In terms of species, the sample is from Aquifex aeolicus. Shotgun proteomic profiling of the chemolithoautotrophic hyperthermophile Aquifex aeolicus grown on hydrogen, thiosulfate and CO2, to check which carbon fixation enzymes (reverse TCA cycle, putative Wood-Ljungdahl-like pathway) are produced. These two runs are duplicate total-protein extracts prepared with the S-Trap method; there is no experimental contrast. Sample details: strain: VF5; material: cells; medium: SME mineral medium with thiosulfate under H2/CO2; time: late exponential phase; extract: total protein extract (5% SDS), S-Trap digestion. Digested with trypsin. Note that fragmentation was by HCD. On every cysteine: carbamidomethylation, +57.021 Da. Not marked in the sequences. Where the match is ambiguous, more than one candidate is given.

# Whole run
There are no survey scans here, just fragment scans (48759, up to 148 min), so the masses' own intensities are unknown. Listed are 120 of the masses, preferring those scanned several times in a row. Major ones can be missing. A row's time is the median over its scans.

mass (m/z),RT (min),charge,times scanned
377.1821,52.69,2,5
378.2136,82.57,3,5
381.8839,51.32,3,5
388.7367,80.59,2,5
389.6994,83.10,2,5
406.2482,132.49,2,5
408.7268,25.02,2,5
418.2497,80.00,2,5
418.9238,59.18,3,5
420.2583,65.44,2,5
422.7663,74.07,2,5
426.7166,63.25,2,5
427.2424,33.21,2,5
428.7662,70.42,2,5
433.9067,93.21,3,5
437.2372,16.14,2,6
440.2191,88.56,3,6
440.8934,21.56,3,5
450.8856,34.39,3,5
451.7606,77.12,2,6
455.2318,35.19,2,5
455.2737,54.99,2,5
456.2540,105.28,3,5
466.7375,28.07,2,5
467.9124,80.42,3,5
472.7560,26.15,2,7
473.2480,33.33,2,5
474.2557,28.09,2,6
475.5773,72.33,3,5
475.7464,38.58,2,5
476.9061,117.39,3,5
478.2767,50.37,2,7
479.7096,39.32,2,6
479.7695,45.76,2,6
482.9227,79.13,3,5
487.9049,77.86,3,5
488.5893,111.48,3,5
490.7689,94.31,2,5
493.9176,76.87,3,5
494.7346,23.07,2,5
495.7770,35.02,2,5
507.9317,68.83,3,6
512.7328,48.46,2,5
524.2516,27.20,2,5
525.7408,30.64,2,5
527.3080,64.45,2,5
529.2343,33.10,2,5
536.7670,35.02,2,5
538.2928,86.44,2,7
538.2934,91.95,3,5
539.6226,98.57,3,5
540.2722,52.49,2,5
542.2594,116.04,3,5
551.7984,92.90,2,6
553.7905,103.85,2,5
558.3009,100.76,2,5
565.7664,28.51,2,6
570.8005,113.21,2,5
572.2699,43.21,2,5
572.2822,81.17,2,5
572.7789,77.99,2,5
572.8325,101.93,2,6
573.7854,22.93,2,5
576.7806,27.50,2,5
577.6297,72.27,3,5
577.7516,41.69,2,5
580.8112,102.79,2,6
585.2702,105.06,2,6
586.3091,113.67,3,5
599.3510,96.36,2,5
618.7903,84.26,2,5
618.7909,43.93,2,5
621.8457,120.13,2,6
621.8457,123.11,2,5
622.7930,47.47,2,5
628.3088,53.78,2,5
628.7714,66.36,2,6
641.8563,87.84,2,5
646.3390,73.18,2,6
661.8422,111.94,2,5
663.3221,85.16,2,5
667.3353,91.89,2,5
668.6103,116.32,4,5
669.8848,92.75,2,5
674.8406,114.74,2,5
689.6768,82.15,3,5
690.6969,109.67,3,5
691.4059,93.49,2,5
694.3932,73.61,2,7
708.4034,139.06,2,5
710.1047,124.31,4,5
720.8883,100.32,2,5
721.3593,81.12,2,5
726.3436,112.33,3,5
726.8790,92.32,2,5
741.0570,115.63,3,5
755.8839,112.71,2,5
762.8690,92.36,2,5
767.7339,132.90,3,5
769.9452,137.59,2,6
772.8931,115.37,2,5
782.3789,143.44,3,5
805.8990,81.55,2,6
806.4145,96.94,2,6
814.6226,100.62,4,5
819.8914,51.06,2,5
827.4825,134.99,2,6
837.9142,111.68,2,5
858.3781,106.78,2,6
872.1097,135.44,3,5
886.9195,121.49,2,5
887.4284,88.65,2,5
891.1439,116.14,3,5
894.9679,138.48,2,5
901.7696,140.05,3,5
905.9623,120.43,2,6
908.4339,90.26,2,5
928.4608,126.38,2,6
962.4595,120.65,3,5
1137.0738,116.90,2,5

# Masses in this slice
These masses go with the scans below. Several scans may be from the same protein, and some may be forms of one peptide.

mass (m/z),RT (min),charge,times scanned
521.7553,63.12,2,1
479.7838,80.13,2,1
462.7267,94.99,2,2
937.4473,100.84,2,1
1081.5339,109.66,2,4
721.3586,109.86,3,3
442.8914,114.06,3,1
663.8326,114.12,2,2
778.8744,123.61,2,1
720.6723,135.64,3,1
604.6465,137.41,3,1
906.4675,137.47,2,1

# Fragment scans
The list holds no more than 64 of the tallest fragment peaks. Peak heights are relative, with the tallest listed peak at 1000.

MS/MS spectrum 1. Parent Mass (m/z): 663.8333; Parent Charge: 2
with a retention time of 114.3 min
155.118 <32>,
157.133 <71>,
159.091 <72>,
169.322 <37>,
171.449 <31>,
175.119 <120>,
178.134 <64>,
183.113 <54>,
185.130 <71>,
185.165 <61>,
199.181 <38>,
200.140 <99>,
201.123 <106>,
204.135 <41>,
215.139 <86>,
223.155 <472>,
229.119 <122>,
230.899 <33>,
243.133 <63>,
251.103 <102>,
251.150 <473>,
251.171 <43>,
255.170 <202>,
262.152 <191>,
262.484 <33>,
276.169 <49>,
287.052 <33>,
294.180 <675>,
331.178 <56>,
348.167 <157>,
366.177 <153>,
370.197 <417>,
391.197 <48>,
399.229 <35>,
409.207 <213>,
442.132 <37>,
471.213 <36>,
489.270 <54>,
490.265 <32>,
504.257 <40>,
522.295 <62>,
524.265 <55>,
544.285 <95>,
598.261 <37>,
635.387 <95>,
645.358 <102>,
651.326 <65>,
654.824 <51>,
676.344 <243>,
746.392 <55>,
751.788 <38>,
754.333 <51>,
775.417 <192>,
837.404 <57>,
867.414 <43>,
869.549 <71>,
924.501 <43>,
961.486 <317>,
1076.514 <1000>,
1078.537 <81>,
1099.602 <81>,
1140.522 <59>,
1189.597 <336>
Peak labels: 175.119 (y1 +R); 262.152 (y2 +S); 391.197 (y3 +E); 490.265 (y4 +V); 676.344 (y5 +W); 775.417 (y6 +V); 961.486 (y7 +W); 1076.514 (y8 +D); 1189.597 (y9 +L); 251.150 (b2 +HL); 366.177 (b3 +D); 651.326 (b5 +WV); 837.404 (b6 +W); 348.167 (b3-18); 524.265 (b8-18^2); 223.155 (a2); 654.824 (precursor-18^2); 201.123 (internal LD-28); 229.119 (internal LD); 159.091 (immonium W)
ID: HLDWVWVESR
Estimated confidence: near certain, 99%
Runners-up: none

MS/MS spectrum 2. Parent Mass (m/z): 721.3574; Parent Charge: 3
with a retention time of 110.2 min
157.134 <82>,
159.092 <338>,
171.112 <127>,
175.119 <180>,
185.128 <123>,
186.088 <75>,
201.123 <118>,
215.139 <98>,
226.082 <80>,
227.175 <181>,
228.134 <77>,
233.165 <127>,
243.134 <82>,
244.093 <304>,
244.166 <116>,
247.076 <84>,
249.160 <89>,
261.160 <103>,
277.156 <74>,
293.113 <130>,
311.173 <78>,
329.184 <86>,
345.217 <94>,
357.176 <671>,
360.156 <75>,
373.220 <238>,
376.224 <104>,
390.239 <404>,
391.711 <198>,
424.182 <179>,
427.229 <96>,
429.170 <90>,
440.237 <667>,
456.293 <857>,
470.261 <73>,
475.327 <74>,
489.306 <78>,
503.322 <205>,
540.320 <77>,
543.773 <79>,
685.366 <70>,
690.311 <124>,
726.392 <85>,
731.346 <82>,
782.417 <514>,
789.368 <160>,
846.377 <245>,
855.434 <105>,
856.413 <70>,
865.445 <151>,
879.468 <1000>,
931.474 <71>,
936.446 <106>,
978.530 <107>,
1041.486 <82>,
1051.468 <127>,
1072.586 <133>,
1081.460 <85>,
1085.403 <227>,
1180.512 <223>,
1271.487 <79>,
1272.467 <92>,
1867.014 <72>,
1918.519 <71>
Peak labels: 175.119 (y1 +R); 456.293 (y4 +PAI); 685.366 (y6 +ND); 782.417 (y7 +P); 391.711 (y7^2); 879.468 (y8 +P); 440.237 (y8^2); 185.128 (b2 +LA); 427.229 (b5 +GQG); 540.320 (b6 +L); 726.392 (b7 +W); 855.434 (b8 +E); 277.156 (y5-18^2); 157.134 (a2); 171.112 (internal GL); 186.088 (internal GQ); 226.082 (internal EN-18); 244.093 (internal EN); 424.182 (internal PPND); 429.170 (internal GENQ); 159.092 (immonium W)
ID: LAGQGLWEGENQPPNDPAIR
Estimated confidence: near certain, 99%
Runners-up: none

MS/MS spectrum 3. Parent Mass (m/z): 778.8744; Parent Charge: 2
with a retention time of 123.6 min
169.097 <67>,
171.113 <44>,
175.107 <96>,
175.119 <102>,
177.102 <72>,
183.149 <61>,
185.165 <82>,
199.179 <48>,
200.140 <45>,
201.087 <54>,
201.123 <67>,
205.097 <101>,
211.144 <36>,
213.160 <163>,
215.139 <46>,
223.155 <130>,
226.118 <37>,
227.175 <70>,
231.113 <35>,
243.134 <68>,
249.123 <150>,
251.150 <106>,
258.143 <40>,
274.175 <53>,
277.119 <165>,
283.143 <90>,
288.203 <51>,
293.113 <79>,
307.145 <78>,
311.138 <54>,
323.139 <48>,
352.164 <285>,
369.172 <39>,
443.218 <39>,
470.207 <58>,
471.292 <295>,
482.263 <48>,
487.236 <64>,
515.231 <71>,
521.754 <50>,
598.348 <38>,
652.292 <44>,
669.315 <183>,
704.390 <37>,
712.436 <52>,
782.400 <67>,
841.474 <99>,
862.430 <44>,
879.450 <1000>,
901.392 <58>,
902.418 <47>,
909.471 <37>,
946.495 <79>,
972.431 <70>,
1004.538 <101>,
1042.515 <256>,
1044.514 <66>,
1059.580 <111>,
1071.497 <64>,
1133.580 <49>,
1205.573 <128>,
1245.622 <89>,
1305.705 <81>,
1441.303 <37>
Peak labels: 175.119 (y1 +R); 443.218 (y3 +HM); 669.315 (y5 +PE); 782.400 (y6 +L); 879.450 (y7 +P); 1042.515 (y8 +Y); 521.754 (y8^2); 1205.573 (y9 +Y); 205.097 (b2 +GF); 352.164 (b3 +F); 515.231 (b4 +Y); 652.292 (y5-17); 862.430 (y7-17); 177.102 (a2); 487.236 (a4)
ID: GFFYYPLPEHMR
Estimated confidence: near certain, 99%
Runners-up: none

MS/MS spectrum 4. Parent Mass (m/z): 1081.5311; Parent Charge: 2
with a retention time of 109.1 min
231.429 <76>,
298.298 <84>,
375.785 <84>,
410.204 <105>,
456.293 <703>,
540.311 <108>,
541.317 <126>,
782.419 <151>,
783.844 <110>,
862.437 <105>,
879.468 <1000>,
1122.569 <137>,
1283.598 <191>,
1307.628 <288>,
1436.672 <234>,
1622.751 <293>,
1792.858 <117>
The same neutral mass as scan 2, at another charge. Recurring here: scan 2's b6, y4, y7 and y8.
Peak labels: 456.293 (y4); 782.419 (y7 +PND); 879.468 (y8 +P); 1307.628 (y12); 1436.672 (y13 +E); 1622.751 (y14 +W); 1792.858 (y16 +GL); 540.311 (b6); 1283.598 (b12); 862.437 (y8-17); 410.204 (b5-17)
ID: LAGQGLWEGENQPPNDPAIR
Estimated confidence: very likely, 90%
Runners-up: none

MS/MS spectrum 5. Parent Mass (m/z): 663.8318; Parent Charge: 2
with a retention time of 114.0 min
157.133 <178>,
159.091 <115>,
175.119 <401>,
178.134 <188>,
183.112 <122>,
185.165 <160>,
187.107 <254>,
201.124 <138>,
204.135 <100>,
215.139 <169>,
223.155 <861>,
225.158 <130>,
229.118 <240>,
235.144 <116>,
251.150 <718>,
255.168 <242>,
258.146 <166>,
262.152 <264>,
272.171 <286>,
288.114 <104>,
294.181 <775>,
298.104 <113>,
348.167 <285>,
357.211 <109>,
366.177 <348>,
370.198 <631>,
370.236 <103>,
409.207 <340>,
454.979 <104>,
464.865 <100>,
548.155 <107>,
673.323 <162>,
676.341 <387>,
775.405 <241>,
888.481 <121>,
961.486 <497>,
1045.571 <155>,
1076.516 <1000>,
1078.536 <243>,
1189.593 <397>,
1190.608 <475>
Same precursor as scan 1 and at about the same time. The peaks in common include scan 1's b3, y1, y2, y5, y6, y7, y8 and y9.
Peak labels: 175.119 (y1 +R); 262.152 (y2 +S); 676.341 (y5 +WVE); 775.405 (y6 +V); 961.486 (y7 +W); 1076.516 (y8 +D); 1189.593 (y9 +L); 251.150 (b2 +HL); 366.177 (b3 +D); 348.167 (b3-18); 223.155 (a2); 201.124 (internal LD-28); 229.118 (internal LD); 159.091 (immonium W)
ID: HLDWVWVESR
Estimated confidence: near certain, 99%
Runners-up: none

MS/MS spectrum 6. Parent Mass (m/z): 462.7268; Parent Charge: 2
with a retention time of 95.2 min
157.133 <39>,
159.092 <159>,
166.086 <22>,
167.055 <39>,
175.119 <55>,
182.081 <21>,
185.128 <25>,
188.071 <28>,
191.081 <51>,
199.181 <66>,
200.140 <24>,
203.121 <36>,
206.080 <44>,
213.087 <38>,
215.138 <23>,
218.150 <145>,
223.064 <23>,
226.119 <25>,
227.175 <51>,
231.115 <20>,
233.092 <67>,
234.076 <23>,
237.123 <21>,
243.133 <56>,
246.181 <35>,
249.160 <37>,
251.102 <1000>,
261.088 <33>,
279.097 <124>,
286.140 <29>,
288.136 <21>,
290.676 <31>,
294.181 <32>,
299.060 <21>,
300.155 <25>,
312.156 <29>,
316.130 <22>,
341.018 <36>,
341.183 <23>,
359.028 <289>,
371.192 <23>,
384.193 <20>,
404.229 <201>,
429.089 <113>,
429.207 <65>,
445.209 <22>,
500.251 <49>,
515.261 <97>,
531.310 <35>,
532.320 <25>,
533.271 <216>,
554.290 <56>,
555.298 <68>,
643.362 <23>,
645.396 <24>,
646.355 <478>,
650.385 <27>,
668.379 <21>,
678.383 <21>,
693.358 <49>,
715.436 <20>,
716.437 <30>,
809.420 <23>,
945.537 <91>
Peak labels: 218.150 (y2 +AK); 404.229 (y3 +W); 533.271 (y4 +E); 646.355 (y5 +L); 809.420 (y6 +Y); 279.097 (b2 +DY); 200.140 (y2-18); 515.261 (y4-18); 261.088 (b2-18); 251.102 (a2); 215.138 (internal LE-28); 243.133 (internal LE); 288.136 (internal EW-28); 316.130 (internal EW); 500.251 (internal LEWA); 159.092 (immonium W)
ID: DYLEWAK
Estimated confidence: near certain, 99%
Runners-up: none

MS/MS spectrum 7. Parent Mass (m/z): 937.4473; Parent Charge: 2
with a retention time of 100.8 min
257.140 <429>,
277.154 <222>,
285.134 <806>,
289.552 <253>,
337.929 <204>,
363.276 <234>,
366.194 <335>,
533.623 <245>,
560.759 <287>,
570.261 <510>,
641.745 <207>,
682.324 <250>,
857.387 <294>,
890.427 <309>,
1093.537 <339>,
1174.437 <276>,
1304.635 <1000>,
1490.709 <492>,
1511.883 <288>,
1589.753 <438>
Peak labels: 1093.537 (y9); 1304.635 (y11 +PN); 1490.709 (y13 +GE); 1589.753 (y14 +V); 285.134 (b2 +HF); 570.261 (b5 +VGE); 560.759 (b10^2); 366.194 (b3-18); 257.140 (a2)
ID: HFVGEPNPNQLEMYAK
Estimated confidence: very likely, 90%
Runners-up: none

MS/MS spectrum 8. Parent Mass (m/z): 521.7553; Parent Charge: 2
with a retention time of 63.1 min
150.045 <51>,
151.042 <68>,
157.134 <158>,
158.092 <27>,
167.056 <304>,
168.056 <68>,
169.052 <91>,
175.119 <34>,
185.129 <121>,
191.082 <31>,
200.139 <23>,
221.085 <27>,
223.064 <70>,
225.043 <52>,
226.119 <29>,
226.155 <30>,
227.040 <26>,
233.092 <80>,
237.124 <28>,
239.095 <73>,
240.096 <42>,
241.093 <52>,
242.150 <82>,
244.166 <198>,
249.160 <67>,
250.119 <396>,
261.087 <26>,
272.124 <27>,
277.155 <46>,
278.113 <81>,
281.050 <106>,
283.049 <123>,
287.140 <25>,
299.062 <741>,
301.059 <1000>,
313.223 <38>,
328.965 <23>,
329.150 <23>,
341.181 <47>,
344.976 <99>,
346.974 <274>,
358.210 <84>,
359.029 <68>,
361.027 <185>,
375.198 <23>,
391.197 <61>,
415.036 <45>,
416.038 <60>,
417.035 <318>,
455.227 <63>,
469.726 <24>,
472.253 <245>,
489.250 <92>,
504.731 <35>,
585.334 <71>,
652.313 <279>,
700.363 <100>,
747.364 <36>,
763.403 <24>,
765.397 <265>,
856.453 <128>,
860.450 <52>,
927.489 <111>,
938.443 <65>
Peak labels: 244.166 (y2 +PK); 358.210 (y3 +N); 489.250 (y4 +M); 652.313 (y5 +Y); 765.397 (y6 +L); 278.113 (b2 +NY); 391.197 (b3 +L); 226.155 (y2-18); 341.181 (y3-17); 261.087 (b2-17); 250.119 (a2)
ID: NYLYMNPK
Estimated confidence: near certain, 99%
Runners-up: none
Likely also present: IAGVDLPNNK (2+, m/z 520.79): 185.129 (b2); 242.150 (b3); 375.198 (y3); 472.253 (y4); 585.334 (y5); 700.363 (y6); 856.453 (y8); 927.489 (y9)

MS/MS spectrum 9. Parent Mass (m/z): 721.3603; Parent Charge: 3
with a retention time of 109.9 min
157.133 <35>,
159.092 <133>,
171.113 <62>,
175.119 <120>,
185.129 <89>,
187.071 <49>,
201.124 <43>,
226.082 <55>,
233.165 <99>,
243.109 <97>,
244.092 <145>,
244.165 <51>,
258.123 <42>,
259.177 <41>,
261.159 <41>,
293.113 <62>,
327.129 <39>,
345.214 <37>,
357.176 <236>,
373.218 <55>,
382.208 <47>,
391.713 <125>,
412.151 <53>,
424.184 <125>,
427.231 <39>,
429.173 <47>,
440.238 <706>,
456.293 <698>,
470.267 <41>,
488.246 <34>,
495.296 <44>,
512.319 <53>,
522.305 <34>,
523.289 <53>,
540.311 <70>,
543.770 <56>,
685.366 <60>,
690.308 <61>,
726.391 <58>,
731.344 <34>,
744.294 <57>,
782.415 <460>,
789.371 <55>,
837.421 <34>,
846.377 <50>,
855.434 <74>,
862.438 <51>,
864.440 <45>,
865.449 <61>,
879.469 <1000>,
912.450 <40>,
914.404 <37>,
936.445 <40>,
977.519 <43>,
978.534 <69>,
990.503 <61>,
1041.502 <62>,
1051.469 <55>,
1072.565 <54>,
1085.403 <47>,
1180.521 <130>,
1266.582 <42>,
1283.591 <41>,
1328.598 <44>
Same precursor as scan 2 and at about the same time. The peaks in common include that scan's b8, y1, y4, y6, y7, y7^2, y8 and y8^2.
Peak labels: 175.119 (y1 +R); 456.293 (y4 +PAI); 685.366 (y6 +ND); 782.415 (y7 +P); 391.713 (y7^2); 879.469 (y8 +P); 440.238 (y8^2); 185.129 (b2 +LA); 427.231 (b5 +GQG); 540.311 (b6 +L); 726.391 (b7 +W); 855.434 (b8 +E); 912.450 (b9 +G); 1041.502 (b10 +E); 1283.591 (b12 +NQ); 862.438 (y8-17); 990.503 (y9-17); 522.305 (b6-18); 523.289 (b6-17); 837.421 (b8-18); 1266.582 (b12-17); 157.133 (a2); 512.319 (a6); 171.113 (internal GL); 187.071 (internal EG); 226.082 (internal EN-18); 243.109 (internal NQ); 244.092 (internal EN); 327.129 (internal PND); 424.184 (internal PPND); 429.173 (internal GENQ); 159.092 (immonium W)
ID: LAGQGLWEGENQPPNDPAIR
Estimated confidence: near certain, 99%
Runners-up: none

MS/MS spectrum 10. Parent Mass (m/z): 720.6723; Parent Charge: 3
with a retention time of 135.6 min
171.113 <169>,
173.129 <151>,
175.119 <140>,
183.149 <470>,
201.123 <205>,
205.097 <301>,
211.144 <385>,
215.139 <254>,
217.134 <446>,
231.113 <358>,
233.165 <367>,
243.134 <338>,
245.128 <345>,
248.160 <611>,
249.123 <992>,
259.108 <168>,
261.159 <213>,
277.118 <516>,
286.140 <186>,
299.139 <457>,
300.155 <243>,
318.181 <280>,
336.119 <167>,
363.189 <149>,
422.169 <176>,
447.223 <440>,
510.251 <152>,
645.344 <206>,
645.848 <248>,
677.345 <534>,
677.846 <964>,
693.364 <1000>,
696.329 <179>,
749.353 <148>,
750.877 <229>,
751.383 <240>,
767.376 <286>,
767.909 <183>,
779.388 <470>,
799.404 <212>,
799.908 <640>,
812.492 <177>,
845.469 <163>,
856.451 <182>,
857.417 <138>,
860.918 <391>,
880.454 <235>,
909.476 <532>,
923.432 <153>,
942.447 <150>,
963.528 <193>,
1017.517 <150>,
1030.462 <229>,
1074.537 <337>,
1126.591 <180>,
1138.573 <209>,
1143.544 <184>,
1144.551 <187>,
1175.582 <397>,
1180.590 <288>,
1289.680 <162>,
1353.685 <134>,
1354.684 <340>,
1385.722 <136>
Peak labels: 248.160 (y2 +TK); 363.189 (y3 +D); 510.251 (y4 +F); 696.329 (y5 +W); 767.376 (y6 +A); 880.454 (y7 +L); 1017.517 (y8 +H); 1074.537 (y9 +G); 1175.582 (y10 +T); 1385.722 (y12 +PI); 693.364 (y12^2); 750.877 (y13^2 +D); 779.388 (y14^2 +G); 860.918 (y15^2 +Y); 942.447 (y16^2 +Y); 277.118 (b2 +EF); 259.108 (b2-18); 422.169 (b3-18); 249.123 (a2); 336.119 (internal YGD); 751.383 (y13^2 isotope)
ID: EFYYGDPITGHLAWFDTK
Estimated confidence: near certain, 99%
Runners-up: none
Likely also present: FGIEIPFPIIADHNM(ox)EVAK (3+, m/z 719.71): 205.097 (b2); 318.181 (b3); 447.223 (b4); 1030.462 (y9); 1143.544 (y10); 1353.685 (y12)

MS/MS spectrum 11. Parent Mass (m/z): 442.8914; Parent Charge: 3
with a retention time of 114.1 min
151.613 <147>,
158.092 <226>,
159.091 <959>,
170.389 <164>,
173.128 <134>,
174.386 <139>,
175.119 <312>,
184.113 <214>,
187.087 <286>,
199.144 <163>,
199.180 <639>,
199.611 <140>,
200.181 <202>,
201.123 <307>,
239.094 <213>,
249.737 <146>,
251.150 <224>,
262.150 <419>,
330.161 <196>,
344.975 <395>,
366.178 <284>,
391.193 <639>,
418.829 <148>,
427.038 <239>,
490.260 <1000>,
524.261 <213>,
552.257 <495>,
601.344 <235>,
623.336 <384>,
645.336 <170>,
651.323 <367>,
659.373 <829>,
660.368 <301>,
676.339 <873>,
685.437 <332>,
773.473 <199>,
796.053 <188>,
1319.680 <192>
The same neutral mass as scan 1, in a different charge state and at about the same time. The peaks in common include that scan's b2, b3, b5, y1, y2, y3, y4 and y5.
Peak labels: 175.119 (y1 +R); 262.150 (y2 +S); 391.193 (y3 +E); 490.260 (y4 +V); 676.339 (y5 +W); 251.150 (b2 +HL); 366.178 (b3 +D); 552.257 (b4 +W); 651.323 (b5 +V); 158.092 (y1-17); 330.161 (y5-17^2); 524.261 (b8-18^2); 159.091 (immonium W)
ID: HLDWVWVESR
Estimated confidence: near certain, 99%
Runners-up: none

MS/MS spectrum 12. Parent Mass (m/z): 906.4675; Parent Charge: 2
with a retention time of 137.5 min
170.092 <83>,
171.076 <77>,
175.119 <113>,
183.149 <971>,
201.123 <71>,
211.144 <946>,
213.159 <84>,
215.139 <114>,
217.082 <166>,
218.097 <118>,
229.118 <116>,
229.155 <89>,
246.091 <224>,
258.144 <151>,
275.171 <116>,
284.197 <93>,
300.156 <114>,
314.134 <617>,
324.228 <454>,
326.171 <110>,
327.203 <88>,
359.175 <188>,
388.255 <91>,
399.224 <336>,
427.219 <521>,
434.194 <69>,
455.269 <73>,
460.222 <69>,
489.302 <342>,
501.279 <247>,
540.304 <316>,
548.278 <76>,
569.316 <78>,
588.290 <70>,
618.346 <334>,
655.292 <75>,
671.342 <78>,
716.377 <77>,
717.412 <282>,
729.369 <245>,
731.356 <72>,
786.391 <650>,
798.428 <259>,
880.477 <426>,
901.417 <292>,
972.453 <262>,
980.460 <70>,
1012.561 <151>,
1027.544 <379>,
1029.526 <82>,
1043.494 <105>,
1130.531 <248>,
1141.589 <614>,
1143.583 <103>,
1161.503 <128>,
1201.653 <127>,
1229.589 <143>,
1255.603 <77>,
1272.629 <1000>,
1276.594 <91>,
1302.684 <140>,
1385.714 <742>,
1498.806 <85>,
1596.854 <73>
Peak labels: 275.171 (y2 +QK); 388.255 (y3 +L); 489.302 (y4 +T); 618.346 (y5 +E); 717.412 (y6 +V); 880.477 (y7 +Y); 1027.544 (y8 +F); 1141.589 (y9 +N); 1272.629 (y10 +M); 1385.714 (y11 +I); 1498.806 (y12 +I); 798.428 (y13^2 +P); 217.082 (b2 +TD); 314.134 (b3 +P); 427.219 (b4 +I); 540.304 (b5 +I); 671.342 (b6 +M); 258.144 (y2-17); 1255.603 (y10-17); 399.224 (a4); 183.149 (internal PI-28); 201.123 (internal VE-28); 211.144 (internal PI); 215.139 (internal TL); 218.097 (internal MN-28); 229.118 (internal VE); 246.091 (internal MN); 324.228 (internal PII); 326.171 (internal DPI); 359.175 (internal IMN); 455.269 (internal PIIM); 716.377 (internal PIIMNF)
ID: TDPIIMNFYVETLQK
Estimated confidence: near certain, 99%
Runners-up: none

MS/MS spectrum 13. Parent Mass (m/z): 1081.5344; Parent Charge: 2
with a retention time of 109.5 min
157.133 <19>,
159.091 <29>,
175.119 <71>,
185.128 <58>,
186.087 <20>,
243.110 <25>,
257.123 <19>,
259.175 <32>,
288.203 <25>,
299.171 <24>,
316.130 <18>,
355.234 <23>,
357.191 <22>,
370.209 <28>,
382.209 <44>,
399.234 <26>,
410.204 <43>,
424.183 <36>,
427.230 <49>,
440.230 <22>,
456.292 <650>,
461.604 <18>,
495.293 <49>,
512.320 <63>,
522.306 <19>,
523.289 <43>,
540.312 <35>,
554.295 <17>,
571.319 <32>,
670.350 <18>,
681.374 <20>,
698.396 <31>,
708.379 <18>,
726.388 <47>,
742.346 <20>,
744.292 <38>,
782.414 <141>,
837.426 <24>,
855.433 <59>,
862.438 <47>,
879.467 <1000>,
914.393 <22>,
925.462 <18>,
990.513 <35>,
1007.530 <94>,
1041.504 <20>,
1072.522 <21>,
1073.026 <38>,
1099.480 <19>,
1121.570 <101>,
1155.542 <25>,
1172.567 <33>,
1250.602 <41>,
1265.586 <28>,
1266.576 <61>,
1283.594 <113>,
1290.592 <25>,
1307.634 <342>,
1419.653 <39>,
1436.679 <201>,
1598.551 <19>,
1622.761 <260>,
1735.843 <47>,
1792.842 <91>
The same neutral mass as scan 2, in a different charge state. Shared peaks include that scan's b5, b6, b7, b8, y1, y4, y7 and y8.
Peak labels: 175.119 (y1 +R); 288.203 (y2 +I); 456.292 (y4 +PA); 571.319 (y5 +D); 782.414 (y7 +PN); 879.467 (y8 +P); 1007.530 (y9 +Q); 1121.570 (y10 +N); 1250.602 (y11 +E); 1307.634 (y12 +G); 1436.679 (y13 +E); 1622.761 (y14 +W); 1735.843 (y15 +L); 1792.842 (y16 +G); 185.128 (b2 +LA); 370.209 (b4 +GQ); 427.230 (b5 +G); 540.312 (b6 +L); 726.388 (b7 +W); 855.433 (b8 +E); 1041.504 (b10 +GE); 1155.542 (b11 +N); 1283.594 (b12 +Q); 554.295 (y5-17); 862.438 (y8-17); 990.513 (y9-17); 1290.592 (y12-17); 1419.653 (y13-17); 410.204 (b5-17); 522.306 (b6-18); 523.289 (b6-17); 708.379 (b7-18); 837.426 (b8-18); 1265.586 (b12-18); 1266.576 (b12-17); 157.133 (a2); 399.234 (a5); 512.320 (a6); 698.396 (a7); 1072.522 (precursor-18^2); 1073.026 (precursor-17^2); 186.087 (internal GQ); 243.110 (internal NQ); 257.123 (internal AGQ); 299.171 (internal QGL); 316.130 (internal WE); 357.191 (internal GLW); 424.183 (internal PPND); 159.091 (immonium W)
ID: LAGQGLWEGENQPPNDPAIR
Estimated confidence: near certain, 99%
Runners-up: none

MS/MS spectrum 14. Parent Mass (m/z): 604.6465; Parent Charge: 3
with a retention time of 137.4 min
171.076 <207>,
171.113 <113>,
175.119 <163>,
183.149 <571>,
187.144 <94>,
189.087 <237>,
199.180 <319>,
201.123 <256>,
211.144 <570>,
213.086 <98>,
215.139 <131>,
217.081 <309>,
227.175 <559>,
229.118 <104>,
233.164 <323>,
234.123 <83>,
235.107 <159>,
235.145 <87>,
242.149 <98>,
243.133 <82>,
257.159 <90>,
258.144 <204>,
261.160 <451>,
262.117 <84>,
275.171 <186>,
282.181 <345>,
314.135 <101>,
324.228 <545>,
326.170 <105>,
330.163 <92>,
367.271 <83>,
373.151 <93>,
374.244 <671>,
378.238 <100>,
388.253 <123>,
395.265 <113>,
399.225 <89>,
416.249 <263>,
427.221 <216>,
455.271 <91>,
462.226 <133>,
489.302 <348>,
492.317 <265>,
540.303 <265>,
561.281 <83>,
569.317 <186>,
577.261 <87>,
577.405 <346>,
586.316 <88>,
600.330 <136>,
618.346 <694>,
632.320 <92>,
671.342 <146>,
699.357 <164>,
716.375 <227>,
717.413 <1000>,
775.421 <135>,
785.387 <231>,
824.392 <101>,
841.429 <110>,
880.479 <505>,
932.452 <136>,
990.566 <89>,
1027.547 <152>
Same neutral mass as scan 12, at another charge and at about the same time. Recurring here: that scan's b6, y2, y3, y4, y5, y6, y7 and y8.
Peak labels: 275.171 (y2 +QK); 388.253 (y3 +L); 489.302 (y4 +T); 618.346 (y5 +E); 717.413 (y6 +V); 880.479 (y7 +Y); 1027.547 (y8 +F); 217.081 (b2 +TD); 314.135 (b3 +P); 427.221 (b4 +I); 540.303 (b5 +I); 671.342 (b6 +M); 785.387 (b7 +N); 932.452 (b8 +F); 257.159 (y2-18); 258.144 (y2-17); 600.330 (y5-18); 189.087 (a2); 399.225 (a4); 324.228 (internal PII); 326.170 (internal DPI); 330.163 (internal VET); 455.271 (internal PIIM); 716.375 (internal PIIMNF)
ID: TDPIIMNFYVETLQK
Estimated confidence: near certain, 99%
Runners-up: none

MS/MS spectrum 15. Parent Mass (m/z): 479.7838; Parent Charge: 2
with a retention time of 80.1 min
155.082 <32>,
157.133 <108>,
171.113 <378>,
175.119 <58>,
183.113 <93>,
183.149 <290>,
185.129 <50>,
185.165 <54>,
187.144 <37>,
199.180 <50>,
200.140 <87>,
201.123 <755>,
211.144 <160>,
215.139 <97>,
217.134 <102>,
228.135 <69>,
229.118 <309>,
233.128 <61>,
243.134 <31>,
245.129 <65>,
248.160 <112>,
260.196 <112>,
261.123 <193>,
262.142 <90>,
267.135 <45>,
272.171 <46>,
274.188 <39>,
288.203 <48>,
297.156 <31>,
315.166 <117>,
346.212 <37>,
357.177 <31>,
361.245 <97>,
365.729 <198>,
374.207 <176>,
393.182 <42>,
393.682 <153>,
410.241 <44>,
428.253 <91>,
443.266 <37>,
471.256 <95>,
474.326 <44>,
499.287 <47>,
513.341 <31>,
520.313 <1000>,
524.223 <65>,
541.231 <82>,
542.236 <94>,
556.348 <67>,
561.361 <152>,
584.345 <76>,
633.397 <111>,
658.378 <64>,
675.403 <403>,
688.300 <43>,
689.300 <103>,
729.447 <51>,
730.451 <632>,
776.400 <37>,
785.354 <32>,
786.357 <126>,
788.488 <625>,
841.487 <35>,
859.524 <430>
Peak labels: 260.196 (y2 +IK); 520.313 (y4 +PY); 633.397 (y5 +L); 730.451 (y6 +P); 365.729 (y6^2); 229.118 (b2 +VE); 841.487 (y7-18); 201.123 (a2); 374.207 (internal LPY); 584.345 (internal PLPYI)
ID: VEPLPYIK
Estimated confidence: near certain, 98%
Runners-up: none
Likely also present: VALNSLITK (2+, m/z 479.80): 171.113 (b2); 248.160 (y2); 361.245 (y3); 474.326 (y4); 561.361 (y5); 675.403 (y6); 788.488 (y7); 859.524 (y8)

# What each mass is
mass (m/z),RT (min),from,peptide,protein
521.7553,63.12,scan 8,NYLYMNPK,dmsA
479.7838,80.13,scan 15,VEPLPYIK,dmsA
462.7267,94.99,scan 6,DYLEWAK,dmsA
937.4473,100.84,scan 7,HFVGEPNPNQLEMYAK,dmsA
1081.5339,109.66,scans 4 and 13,LAGQGLWEGENQPPNDPAIR,dmsA
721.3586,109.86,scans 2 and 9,LAGQGLWEGENQPPNDPAIR,dmsA
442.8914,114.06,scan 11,HLDWVWVESR,dmsA
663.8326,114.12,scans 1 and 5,HLDWVWVESR,dmsA
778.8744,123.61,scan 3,GFFYYPLPEHMR,dmsA
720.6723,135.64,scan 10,EFYYGDPITGHLAWFDTK,dmsA
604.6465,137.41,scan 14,TDPIIMNFYVETLQK,dmsA
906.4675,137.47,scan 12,TDPIIMNFYVETLQK,dmsA

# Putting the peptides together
- Scans 1, 2, 3, 4, 5, 6, 7, 8, 9, 10, 11, 12, 13, 14 and 15: 9 peptides of DMSO reductase chain A (dmsA, O67280). These scans cover residues 701-716, 719-730, 738-744, 752-766, 769-788, 844-851, 860-869, 930-947 and 966-973 of its 984 residues.